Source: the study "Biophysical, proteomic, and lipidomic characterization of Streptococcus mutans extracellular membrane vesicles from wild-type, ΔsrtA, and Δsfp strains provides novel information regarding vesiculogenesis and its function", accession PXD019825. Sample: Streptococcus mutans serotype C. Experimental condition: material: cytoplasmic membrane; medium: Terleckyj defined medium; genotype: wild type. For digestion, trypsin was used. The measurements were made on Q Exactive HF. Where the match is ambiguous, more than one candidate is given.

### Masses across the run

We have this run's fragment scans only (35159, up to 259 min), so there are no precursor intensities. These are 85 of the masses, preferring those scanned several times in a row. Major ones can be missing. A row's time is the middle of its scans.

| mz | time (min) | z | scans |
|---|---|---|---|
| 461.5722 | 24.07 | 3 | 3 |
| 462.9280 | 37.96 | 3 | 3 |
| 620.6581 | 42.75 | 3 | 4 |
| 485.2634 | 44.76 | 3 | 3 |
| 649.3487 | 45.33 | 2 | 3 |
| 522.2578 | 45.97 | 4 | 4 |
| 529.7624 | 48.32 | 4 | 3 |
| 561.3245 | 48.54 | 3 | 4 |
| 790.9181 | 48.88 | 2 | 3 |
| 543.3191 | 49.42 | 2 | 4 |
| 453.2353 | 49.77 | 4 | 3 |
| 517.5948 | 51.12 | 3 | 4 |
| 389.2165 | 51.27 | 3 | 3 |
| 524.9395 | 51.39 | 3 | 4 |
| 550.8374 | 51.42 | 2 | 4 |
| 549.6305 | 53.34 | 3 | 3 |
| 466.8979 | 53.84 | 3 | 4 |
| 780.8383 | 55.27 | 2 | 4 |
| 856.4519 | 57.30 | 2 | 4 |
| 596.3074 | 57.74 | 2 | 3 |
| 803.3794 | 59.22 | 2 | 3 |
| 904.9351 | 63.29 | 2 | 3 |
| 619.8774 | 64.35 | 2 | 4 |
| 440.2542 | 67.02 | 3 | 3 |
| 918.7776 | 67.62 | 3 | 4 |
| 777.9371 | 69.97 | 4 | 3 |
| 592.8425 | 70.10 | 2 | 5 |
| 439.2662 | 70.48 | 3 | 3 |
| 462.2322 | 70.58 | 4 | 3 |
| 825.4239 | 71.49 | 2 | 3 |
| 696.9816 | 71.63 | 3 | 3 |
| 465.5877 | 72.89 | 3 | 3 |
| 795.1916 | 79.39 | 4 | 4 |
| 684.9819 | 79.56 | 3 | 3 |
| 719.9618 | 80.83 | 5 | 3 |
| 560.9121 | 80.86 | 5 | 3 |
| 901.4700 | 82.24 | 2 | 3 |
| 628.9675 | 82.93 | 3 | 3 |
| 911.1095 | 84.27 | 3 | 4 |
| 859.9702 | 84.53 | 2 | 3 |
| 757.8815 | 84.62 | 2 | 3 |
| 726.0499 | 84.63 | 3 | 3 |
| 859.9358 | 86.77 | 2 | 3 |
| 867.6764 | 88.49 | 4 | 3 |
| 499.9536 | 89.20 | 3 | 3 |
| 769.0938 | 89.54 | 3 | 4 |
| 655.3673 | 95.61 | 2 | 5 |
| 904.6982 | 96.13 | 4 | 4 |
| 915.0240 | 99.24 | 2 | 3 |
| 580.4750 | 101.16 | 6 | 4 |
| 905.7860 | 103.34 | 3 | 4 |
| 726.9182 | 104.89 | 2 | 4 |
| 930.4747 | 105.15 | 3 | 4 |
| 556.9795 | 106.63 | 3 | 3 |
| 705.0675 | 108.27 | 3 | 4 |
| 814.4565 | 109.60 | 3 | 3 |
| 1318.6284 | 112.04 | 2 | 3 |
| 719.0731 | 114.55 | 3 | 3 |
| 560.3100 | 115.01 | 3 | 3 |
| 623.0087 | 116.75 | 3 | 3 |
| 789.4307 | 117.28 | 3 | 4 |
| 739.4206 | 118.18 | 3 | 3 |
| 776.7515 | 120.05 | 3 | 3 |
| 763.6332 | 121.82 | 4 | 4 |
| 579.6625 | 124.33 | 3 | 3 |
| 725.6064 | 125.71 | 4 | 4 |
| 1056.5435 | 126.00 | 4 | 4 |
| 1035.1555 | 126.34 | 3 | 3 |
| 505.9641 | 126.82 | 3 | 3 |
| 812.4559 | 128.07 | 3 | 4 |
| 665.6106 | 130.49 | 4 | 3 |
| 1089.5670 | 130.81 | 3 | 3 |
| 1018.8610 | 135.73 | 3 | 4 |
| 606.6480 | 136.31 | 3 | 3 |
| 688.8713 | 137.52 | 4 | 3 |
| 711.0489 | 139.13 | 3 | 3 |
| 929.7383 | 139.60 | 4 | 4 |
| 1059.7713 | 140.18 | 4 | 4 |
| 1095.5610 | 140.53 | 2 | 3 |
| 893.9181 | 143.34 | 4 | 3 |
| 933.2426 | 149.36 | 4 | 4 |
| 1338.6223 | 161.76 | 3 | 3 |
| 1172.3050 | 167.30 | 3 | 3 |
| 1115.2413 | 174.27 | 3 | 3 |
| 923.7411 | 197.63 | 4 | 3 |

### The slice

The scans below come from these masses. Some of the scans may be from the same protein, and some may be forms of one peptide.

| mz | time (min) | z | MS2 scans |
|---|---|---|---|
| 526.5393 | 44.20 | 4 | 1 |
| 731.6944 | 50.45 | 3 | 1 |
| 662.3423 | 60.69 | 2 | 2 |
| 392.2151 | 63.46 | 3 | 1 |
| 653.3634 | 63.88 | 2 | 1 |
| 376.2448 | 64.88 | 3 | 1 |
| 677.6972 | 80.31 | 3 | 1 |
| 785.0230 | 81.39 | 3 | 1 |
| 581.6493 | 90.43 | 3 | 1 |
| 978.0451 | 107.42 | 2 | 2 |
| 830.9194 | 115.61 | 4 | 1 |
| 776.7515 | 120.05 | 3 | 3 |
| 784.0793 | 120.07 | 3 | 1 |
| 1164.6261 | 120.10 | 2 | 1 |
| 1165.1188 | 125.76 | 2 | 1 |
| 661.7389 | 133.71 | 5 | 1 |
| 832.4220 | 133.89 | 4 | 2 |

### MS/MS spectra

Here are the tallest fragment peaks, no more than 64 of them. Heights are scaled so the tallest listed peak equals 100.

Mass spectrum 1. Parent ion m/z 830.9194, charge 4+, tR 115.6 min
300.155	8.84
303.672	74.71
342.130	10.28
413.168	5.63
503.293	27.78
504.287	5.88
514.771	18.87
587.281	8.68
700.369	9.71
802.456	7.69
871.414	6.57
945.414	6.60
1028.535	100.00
Peak identities:
503.293 → y5
802.456 → y8 +DAL
1028.535 → y10 +PE
514.771 → y10^2+
587.281 → b11-H2O^2+
300.155 → internal DAL
342.130 → internal PED
413.168 → internal PEDA
Plausible peptides:
  VGSNDNFDKLTIEIM[Oxidation]TNGTIIPEDALGLSAR, 60%
  something else, 40%
From: DNA-directed RNA polymerase subunit alpha (rpoA, Q8DS36), if the peptide is right

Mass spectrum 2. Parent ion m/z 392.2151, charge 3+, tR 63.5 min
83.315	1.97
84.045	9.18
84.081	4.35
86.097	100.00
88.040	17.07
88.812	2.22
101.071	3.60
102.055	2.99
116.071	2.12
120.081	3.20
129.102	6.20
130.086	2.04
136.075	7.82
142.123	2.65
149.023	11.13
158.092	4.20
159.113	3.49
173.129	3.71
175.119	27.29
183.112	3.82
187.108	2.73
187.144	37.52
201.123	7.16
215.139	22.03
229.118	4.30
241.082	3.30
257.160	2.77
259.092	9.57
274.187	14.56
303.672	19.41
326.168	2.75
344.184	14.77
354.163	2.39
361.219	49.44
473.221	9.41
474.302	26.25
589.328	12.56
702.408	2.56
Peak identities:
175.119 → y1 +R
274.187 → y2 +V
361.219 → y3 +S
474.302 → y4 +L
589.328 → y5 +D
702.408 → y6 +L
215.139 → b2 +TI
344.184 → b3 +E
473.221 → b4 +E
158.092 → y1-NH3
257.160 → y2-NH3
326.168 → b3-H2O
187.144 → a2
159.113 → internal SV-CO
173.129 → internal LS-CO
183.112 → internal LS-H2O
187.108 → internal SV
201.123 → internal LS
229.118 → internal LD
241.082 → internal EE-H2O
259.092 → internal EE
84.045 → Imm-E-H2O
86.097 → Imm-L/I
88.040 → Imm-D
102.055 → Imm-E
Plausible peptides:
  TIEELDLSVR, 99%
From: DNA-directed RNA polymerase subunit alpha (rpoA, Q8DS36)

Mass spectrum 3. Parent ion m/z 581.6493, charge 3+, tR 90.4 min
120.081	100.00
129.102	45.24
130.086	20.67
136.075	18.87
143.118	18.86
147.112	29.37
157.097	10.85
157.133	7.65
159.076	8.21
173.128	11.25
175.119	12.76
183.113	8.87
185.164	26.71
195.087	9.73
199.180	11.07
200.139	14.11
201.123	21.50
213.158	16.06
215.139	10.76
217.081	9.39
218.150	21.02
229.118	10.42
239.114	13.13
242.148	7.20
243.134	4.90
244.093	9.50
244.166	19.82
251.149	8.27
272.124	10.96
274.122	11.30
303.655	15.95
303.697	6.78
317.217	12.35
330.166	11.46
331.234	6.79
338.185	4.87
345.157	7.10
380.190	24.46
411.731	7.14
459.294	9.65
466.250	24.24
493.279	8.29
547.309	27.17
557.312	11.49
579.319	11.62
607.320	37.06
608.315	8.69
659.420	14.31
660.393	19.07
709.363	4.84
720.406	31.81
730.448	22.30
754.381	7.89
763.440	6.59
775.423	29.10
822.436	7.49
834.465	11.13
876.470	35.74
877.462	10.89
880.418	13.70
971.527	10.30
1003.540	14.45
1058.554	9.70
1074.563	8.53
Peak identities:
147.112 → y1 +K
218.150 → y2 +A
317.217 → y3 +V
547.309 → y5 +TE
660.393 → y6 +L
775.423 → y7 +D
876.470 → y8 +T
243.134 → b2 +IE
380.190 → b3 +H
493.279 → b4 +L
607.320 → b5 +N
720.406 → b6 +L
129.102 → y1-H2O
130.086 → y1-NH3
200.139 → y2-H2O
201.123 → y2-NH3
215.139 → a2
217.081 → internal TD
229.118 → internal DL
251.149 → internal HL
330.166 → internal TDL
120.081 → Imm-F
Plausible peptides:
  IEHLNLFTDLTEVAK, 99%
From: DNA-directed RNA polymerase subunit alpha (rpoA, Q8DS36)

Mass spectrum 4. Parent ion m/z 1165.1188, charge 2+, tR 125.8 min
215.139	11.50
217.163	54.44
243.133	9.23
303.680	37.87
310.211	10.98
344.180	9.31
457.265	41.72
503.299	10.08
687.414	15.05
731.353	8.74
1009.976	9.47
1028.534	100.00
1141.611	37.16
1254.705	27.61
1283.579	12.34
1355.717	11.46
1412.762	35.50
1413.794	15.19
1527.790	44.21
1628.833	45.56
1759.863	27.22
Peak identities:
503.299 → y5
687.414 → y7 +AL
1028.534 → y10 +PED
1141.611 → y11 +I
1254.705 → y12 +I
1412.762 → y14 +GT
1628.833 → y16 +TN[Deamidated]
1759.863 → y17 +M
215.139 → b2 +LT
457.265 → b4 +IE
1527.790 → b14
310.211 → b3-H2O
243.133 → internal IE
344.180 → internal TIE
Plausible peptides:
  LTIEIMTN[Deamidated]GTIIPEDALGLSAR, 99%
From: DNA-directed RNA polymerase subunit alpha (rpoA, Q8DS36)

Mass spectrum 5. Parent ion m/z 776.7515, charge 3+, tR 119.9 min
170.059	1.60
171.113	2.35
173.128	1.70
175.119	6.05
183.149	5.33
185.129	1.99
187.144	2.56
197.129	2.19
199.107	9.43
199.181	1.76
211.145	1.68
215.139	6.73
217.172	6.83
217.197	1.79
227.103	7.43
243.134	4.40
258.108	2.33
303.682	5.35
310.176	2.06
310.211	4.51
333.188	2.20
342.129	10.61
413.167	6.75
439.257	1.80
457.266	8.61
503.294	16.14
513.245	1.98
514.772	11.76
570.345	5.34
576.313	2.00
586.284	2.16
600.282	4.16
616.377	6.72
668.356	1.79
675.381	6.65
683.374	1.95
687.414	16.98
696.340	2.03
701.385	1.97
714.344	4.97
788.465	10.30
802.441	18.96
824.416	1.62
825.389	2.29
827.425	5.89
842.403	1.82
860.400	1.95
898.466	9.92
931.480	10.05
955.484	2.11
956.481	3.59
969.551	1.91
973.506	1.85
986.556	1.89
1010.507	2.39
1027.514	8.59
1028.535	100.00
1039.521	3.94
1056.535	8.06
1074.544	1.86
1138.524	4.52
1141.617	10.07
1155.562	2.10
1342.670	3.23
Compared with scan 4, this peptide measures about 0.99 Da lighter. The peaks in common include scan 4's b2, b4, y5, y7, y10 and y11.
Peak identities:
175.119 → y1 +R
333.188 → y3 +SA
503.294 → y5 +GL
616.377 → y6 +L
687.414 → y7 +A
931.480 → y9 +ED
1028.535 → y10 +P
514.772 → y10^2+
1141.617 → y11 +I
215.139 → b2 +LT
457.266 → b4 +IE
570.345 → b5 +I
701.385 → b6 +M
802.441 → b7 +T
973.506 → b9 +NG
1074.544 → b10 +T
197.129 → b2-H2O
310.211 → b3-H2O
439.257 → b4-H2O
683.374 → b6-H2O
898.466 → b8-H2O
955.484 → b9-H2O
956.481 → b9-NH3
1056.535 → b10-H2O
187.144 → a2
171.113 → internal LG
183.149 → internal IP-CO
185.129 → internal AL
199.107 → internal PE-CO
211.145 → internal IP
227.103 → internal PE
243.134 → internal IE
342.129 → internal PED
413.167 → internal PEDA
Plausible peptides:
  LTIEIMTNGTIIPEDALGLSAR, 99%
From: DNA-directed RNA polymerase subunit alpha (rpoA, Q8DS36)

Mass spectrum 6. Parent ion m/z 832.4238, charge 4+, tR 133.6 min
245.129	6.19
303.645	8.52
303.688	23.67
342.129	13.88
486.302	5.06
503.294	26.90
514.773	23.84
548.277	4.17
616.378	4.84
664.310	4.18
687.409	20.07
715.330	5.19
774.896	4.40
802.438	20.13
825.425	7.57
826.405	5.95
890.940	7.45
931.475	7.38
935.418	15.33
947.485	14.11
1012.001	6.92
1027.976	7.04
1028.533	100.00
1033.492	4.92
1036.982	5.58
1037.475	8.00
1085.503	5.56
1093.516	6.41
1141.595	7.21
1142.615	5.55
Peak identities: nothing assigned
Plausible peptides: none found

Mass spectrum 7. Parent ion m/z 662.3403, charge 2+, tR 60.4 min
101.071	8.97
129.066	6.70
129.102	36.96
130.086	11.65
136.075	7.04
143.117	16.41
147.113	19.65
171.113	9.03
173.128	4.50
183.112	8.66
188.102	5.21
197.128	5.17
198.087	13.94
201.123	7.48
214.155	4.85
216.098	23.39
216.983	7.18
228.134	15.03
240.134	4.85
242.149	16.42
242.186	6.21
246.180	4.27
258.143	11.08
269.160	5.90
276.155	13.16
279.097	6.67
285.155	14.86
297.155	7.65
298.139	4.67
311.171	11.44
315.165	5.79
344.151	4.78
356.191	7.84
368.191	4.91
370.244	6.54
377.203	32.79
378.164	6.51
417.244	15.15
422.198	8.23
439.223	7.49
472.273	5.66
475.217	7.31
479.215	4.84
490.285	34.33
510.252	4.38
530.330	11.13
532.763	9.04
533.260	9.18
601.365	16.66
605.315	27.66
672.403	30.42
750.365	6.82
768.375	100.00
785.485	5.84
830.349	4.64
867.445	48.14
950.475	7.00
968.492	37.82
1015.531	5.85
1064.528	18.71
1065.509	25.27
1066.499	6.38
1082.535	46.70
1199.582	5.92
Peak identities:
147.113 → y1 +K
276.155 → y2 +E
377.203 → y3 +T
490.285 → y4 +L
605.315 → y5 +D
768.375 → y6 +Y
867.445 → y7 +V
968.492 → y8 +T
1082.535 → y9 +N
129.066 → b2 +AG
242.149 → b3 +I
356.191 → b4 +N
129.102 → y1-H2O
130.086 → y1-NH3
258.143 → y2-H2O
472.273 → y4-H2O
750.365 → y6-H2O
950.475 → y8-H2O
1064.528 → y9-H2O
1065.509 → y9-NH3
532.763 → y9-H2O^2+
533.260 → y9-NH3^2+
101.071 → a2
214.155 → a3
143.117 → internal GI-CO
171.113 → internal GI
173.128 → internal TV-CO
183.112 → internal TV-H2O
188.102 → internal NT-CO
198.087 → internal NT-H2O
201.123 → internal TV
216.098 → internal NT
228.134 → internal IN
279.097 → internal YD
285.155 → internal GIN
297.155 → internal NTV-H2O
315.165 → internal NTV
378.164 → internal VYD
479.215 → internal TVYD
136.075 → Imm-Y
Plausible peptides:
  AGINTVYDLTEK, 99%
From: DNA-directed RNA polymerase subunit alpha (rpoA, Q8DS36)
Likely co-fragmented peptide: LKQPSSLSQDDIAALGNVK (3+, m/z 662.03): b2 242.186, y2 246.180, b3 370.244, y4 417.244, y5 530.330, y6 601.365, y7 672.403, y8 785.485, b11 1199.582

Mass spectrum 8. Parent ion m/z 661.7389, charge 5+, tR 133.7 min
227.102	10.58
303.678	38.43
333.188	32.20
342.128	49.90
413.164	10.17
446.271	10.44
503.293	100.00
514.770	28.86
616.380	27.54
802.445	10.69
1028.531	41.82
Against scan 5, the neutral mass is about 976.43 Da heavier. Shared peaks include scan 5's y3, y5, y6, y10 and y10^2+.
Peak identities:
333.188 → y3 +SAR
446.271 → y4 +L
503.293 → y5 +G
616.380 → y6 +L
802.445 → y8 +DA
1028.531 → y10 +PE
514.770 → y10^2+
227.102 → internal PE
342.128 → internal PED
413.164 → internal PEDA
Plausible peptides:
  VGSNDNFDKLTIEIMTNGTIIPEDALGLSAR, 60%
  something else, 40%
From: DNA-directed RNA polymerase subunit alpha (rpoA, Q8DS36), if the peptide is right

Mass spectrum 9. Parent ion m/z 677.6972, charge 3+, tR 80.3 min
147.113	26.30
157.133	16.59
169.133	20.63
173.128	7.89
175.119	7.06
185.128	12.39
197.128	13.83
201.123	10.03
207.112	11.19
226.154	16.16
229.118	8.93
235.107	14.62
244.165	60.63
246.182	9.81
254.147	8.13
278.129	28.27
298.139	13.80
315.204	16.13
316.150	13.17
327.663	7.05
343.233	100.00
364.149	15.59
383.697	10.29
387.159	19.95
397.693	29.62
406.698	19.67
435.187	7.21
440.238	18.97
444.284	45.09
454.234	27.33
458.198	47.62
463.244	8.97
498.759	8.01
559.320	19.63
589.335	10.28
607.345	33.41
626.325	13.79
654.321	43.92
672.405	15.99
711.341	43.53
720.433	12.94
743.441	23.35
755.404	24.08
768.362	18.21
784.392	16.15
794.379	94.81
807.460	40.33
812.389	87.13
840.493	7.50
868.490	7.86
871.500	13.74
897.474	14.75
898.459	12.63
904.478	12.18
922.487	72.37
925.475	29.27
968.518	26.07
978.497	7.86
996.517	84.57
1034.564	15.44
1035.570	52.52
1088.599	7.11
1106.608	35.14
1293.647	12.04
Peak identities:
147.113 → y1 +K
246.182 → y2 +V
343.233 → y3 +P
444.284 → y4 +T
607.345 → y5 +Y
720.433 → y6 +I
807.460 → y7 +S
922.487 → y8 +D
1035.570 → y9 +I
1106.608 → y10 +A
387.159 → b3 +RDD
458.198 → b4 +A
278.129 → b5^2+ +P
654.321 → b6 +V
327.663 → b6^2+
711.341 → b7 +G
812.389 → b8 +T
406.698 → b8^2+
925.475 → b9 +L
463.244 → b9^2+
996.517 → b10 +A
498.759 → b10^2+
589.335 → y5-H2O
904.478 → y8-H2O
1088.599 → y10-H2O
794.379 → b8-H2O
397.693 → b8-H2O^2+
454.234 → b9-H2O^2+
978.497 → b10-H2O
1293.647 → b13-H2O
626.325 → a6
784.392 → a8
897.474 → a9
968.518 → a10
157.133 → internal LA-CO
169.133 → internal PV-CO
173.128 → internal SI-CO
185.128 → internal LA
197.128 → internal PV
201.123 → internal SI
229.118 → internal ID
254.147 → internal PVG
298.139 → internal IDS-H2O
316.150 → internal IDS
Plausible peptides:
  RDDAPVGTLAIDSIYTPVK, 99%
From: DNA-directed RNA polymerase subunit alpha (rpoA, Q8DS36)

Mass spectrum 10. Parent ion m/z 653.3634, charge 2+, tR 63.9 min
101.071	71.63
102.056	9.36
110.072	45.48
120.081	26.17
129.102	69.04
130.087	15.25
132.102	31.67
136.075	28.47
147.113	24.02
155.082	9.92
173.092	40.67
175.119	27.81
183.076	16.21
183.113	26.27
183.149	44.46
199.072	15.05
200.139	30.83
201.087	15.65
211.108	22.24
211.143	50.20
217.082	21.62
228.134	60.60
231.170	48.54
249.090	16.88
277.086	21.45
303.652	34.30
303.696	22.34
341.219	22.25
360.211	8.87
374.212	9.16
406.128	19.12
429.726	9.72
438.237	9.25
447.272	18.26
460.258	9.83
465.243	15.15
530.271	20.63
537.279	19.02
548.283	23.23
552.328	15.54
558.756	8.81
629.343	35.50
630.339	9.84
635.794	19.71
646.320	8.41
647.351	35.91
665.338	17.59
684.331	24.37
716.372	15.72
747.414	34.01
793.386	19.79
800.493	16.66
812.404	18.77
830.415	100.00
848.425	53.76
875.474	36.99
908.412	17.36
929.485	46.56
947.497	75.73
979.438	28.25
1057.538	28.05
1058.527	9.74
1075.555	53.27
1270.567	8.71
Peak identities:
132.102 → y1 +L
231.170 → y2 +V
201.087 → b2 +EA
548.283 → b5 +PIH
647.351 → b6 +V
848.425 → b8 +SN
947.497 → b9 +V
1075.555 → b10 +Q
341.219 → y3-H2O
183.076 → b2-H2O
530.271 → b5-H2O
629.343 → b6-H2O
716.372 → b7-H2O
830.415 → b8-H2O
929.485 → b9-H2O
465.243 → b9-H2O^2+
1057.538 → b10-H2O
1058.527 → b10-NH3
102.056 → a1
173.092 → a2
183.149 → internal PI-CO
200.139 → internal VQ-CO
211.143 → internal PI
228.134 → internal VQ
447.272 → internal PIHV
101.071 → Imm-Q
110.072 → Imm-H
Plausible peptides:
  EAPIHVSNVQVL, 99%
From: Large ribosomal subunit protein uL24 (rplX, Q8DS24)

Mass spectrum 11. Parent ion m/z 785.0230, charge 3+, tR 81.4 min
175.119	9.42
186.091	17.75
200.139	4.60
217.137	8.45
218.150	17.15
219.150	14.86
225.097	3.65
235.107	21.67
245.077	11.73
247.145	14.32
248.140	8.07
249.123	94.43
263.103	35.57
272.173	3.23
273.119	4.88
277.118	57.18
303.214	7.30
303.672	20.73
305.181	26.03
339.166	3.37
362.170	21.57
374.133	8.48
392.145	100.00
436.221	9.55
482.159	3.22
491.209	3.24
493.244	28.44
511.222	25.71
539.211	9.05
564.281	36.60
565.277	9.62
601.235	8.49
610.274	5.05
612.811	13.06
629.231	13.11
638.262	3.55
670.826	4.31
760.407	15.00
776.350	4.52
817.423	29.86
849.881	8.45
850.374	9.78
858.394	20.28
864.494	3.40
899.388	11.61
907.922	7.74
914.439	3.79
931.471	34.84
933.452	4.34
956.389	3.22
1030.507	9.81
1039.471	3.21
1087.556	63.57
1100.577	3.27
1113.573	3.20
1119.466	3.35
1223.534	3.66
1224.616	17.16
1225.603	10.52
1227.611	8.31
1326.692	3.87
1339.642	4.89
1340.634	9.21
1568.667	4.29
Peak identities: nothing assigned
Plausible peptides: no reliable match

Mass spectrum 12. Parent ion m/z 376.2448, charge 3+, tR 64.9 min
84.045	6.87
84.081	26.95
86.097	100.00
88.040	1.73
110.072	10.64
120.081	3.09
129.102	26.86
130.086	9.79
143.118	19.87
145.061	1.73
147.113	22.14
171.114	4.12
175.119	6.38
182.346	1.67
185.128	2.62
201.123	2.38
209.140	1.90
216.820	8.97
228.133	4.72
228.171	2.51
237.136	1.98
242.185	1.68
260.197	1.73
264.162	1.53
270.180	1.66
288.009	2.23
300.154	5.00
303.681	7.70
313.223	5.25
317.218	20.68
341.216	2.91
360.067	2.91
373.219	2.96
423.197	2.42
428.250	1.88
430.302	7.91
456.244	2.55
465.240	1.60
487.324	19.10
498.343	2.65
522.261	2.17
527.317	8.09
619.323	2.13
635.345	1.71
Peak identities:
147.113 → y1 +K
260.197 → y2 +L
317.218 → y3 +G
430.302 → y4 +L
487.324 → y5 +G
228.171 → b2 +VK
527.317 → b5 +LAD
264.162 → b5^2+
129.102 → y1-H2O
130.086 → y1-NH3
242.185 → y2-H2O
143.118 → internal LG-CO
171.114 → internal LG
185.128 → internal LA
228.133 → internal GLG
300.154 → internal LAD
313.223 → internal KLA
341.216 → internal LGLG
428.250 → internal KLAD
84.081 → Imm-K-NH3
86.097 → Imm-L/I
88.040 → Imm-D
Plausible peptides:
  VKLADLGLGLK, 99%
From: DNA-directed RNA polymerase subunit alpha (rpoA, Q8DS36)

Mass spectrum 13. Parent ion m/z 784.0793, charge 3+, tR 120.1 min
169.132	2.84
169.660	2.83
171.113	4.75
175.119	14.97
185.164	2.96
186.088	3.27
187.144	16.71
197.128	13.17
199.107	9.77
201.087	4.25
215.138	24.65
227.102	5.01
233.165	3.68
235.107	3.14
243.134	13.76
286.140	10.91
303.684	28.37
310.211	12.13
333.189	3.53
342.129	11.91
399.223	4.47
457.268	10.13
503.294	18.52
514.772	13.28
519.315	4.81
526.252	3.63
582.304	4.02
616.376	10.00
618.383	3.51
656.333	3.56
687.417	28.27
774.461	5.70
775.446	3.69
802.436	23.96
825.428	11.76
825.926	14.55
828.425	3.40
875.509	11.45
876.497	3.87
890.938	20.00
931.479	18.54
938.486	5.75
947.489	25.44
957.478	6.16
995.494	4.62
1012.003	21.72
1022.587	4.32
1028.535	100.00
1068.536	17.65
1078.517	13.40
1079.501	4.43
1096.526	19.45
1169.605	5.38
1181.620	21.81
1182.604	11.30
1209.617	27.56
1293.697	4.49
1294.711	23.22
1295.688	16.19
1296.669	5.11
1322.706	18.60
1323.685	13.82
Peak identities: nothing assigned
Plausible peptides: unassigned

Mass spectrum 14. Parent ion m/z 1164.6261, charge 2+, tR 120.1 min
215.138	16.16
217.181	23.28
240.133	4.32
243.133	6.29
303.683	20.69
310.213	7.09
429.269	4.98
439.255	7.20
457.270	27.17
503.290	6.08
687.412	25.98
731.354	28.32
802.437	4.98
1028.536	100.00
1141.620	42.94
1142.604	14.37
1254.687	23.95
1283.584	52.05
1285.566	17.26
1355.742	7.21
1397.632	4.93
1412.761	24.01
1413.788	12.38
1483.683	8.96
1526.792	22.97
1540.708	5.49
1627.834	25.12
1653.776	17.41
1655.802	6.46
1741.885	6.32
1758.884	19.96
The same neutral mass as scan 5, in a different charge state and at about the same time. The peaks in common include that scan's b2, b4, b7, y5, y7, y10 and y11.
Peak identities:
503.290 → y5
687.412 → y7 +AL
1028.536 → y10 +PED
1141.620 → y11 +I
1254.687 → y12 +I
1355.742 → y13 +T
1412.761 → y14 +G
1627.834 → y16 +TN
1758.884 → y17 +M
215.138 → b2 +LT
457.270 → b4 +IE
802.437 → b7 +IMT
1526.792 → b14
1741.885 → y17-NH3
310.213 → b3-H2O
439.255 → b4-H2O
429.269 → a4
243.133 → internal IE
Plausible peptides:
  LTIEIMTNGTIIPEDALGLSAR, 99%
From: DNA-directed RNA polymerase subunit alpha (rpoA, Q8DS36)

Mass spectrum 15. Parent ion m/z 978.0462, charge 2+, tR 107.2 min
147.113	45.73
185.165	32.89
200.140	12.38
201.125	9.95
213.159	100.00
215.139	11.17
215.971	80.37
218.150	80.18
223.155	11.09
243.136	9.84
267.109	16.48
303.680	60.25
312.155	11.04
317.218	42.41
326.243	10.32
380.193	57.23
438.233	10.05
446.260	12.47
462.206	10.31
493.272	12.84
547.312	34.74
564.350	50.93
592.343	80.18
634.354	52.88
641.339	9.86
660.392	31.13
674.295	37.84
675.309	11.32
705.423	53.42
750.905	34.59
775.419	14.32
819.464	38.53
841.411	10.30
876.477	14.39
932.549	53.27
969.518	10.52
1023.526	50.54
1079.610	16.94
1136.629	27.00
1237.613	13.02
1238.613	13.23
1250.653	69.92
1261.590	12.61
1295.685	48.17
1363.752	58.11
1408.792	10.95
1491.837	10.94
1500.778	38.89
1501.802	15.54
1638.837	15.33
Relative to scan 3, the neutral mass is about 212.15 Da heavier. Recurring here: that scan's y1, y2, y3, y5, y6, y7 and y8. Shifted by that mass: scan 3's b3 to 592.343 (b5 here), b4 to 705.423 (b6 here), b5 to 819.464 (b7 here), b6 to 932.549 (b8 here).
Peak identities:
147.113 → y1 +K
218.150 → y2 +A
317.218 → y3 +V
446.260 → y4 +E
547.312 → y5 +T
660.392 → y6 +L
775.419 → y7 +D
876.477 → y8 +T
1023.526 → y9 +F
1136.629 → y10 +L
1250.653 → y11 +N
1363.752 → y12 +L
1500.778 → y13 +H
750.905 → y13^2+
213.159 → b2 +VL
326.243 → b3 +I
592.343 → b5 +EH
705.423 → b6 +L
819.464 → b7 +N
932.549 → b8 +L
1079.610 → b9 +F
1295.685 → b11 +TD
1408.792 → b12 +L
200.140 → y2-H2O
201.125 → y2-NH3
1491.837 → b13-H2O
185.165 → a2
564.350 → a5
969.518 → precursor-NH3^2+
215.139 → internal LT
267.109 → internal EH
380.193 → internal IEH
Plausible peptides:
  VLIEHLNLFTDLTEVAK, 99%
From: DNA-directed RNA polymerase subunit alpha (rpoA, Q8DS36)

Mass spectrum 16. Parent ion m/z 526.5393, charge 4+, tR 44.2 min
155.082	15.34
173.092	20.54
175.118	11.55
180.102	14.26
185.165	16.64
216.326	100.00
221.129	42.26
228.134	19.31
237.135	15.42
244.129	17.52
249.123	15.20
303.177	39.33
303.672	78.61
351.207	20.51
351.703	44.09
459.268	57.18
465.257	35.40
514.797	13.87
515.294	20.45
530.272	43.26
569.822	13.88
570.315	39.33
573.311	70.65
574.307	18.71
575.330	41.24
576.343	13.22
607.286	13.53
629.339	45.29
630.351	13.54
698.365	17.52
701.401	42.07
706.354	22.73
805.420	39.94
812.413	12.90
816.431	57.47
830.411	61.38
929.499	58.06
Peak identities:
175.118 → y1 +R
303.177 → y3 +AG
459.268 → y5 +GV
573.311 → y6 +N
701.401 → y7 +K
351.207 → y7^2+
816.431 → y8 +D
929.499 → y9 +L
465.257 → y9^2+
514.797 → y10^2+ +V
569.822 → y11-H2O^2+
570.315 → y11-NH3^2+
530.272 → b5-H2O
629.339 → b6-H2O
830.411 → b8-H2O
173.092 → a2
228.134 → internal VQ
237.135 → internal HV
244.129 → internal DK
Plausible peptides:
  EAPIHVSNVQVLDKNGVAGR, 90%
From: Large ribosomal subunit protein uL24 (rplX, Q8DS24)

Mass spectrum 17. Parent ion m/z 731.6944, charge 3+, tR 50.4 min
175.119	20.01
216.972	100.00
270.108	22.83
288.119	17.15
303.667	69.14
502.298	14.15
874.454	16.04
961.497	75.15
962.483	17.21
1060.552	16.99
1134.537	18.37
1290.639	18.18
Peak identities:
175.119 → y1 +R
502.298 → y4 +VLD
874.454 → y7 +DEK
961.497 → y8 +S
1060.552 → y9 +V
288.119 → b3 +ATD
270.108 → b3-H2O
Plausible peptides:
  ATDVMKETEQVSDEKVLDR, 90%
From: DNA-directed RNA polymerase subunit alpha (rpoA, Q8DS36)

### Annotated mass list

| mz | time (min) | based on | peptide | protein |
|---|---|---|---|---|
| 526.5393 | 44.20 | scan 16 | EAPIHVSNVQVLDKNGVAGR | rplX |
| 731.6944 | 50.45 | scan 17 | ATDVMKETEQVSDEKVLDR | rpoA |
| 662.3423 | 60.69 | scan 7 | AGINTVYDLTEK | rpoA |
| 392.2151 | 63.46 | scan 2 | TIEELDLSVR | rpoA |
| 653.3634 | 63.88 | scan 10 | EAPIHVSNVQVL | rplX |
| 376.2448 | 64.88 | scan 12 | VKLADLGLGLK | rpoA |
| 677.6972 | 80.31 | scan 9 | RDDAPVGTLAIDSIYTPVK | rpoA |
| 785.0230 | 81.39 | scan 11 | unknown | - |
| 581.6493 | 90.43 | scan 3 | IEHLNLFTDLTEVAK | rpoA |
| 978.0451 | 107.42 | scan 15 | VLIEHLNLFTDLTEVAK | rpoA |
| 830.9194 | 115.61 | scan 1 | VGSNDNFDKLTIEIM[Oxidation]TNGTIIPEDALGLSAR (uncertain) | rpoA, if the peptide is right |
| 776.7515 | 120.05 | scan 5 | LTIEIMTNGTIIPEDALGLSAR | rpoA |
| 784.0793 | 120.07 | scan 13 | unknown | - |
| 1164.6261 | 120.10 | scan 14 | LTIEIMTNGTIIPEDALGLSAR | rpoA |
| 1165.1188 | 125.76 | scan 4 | LTIEIMTN[Deamidated]GTIIPEDALGLSAR | rpoA |
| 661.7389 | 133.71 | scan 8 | VGSNDNFDKLTIEIMTNGTIIPEDALGLSAR (uncertain) | rpoA, if the peptide is right |
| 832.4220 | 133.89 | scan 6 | unknown | - |

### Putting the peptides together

- Scans 2, 3, 4, 5, 7, 9, 12, 14, 15 and 17: 8 peptides of DNA-directed RNA polymerase subunit alpha (rpoA, Q8DS36). These scans cover residues 154-172, 192-259, 267-278 and 299-309 of its 312 residues. Scans 1 and 8 may belong here too.
- Scans 10 and 16: 2 peptides of Large ribosomal subunit protein uL24 (rplX, Q8DS24). These scans cover residues 60-79 of its 101 residues.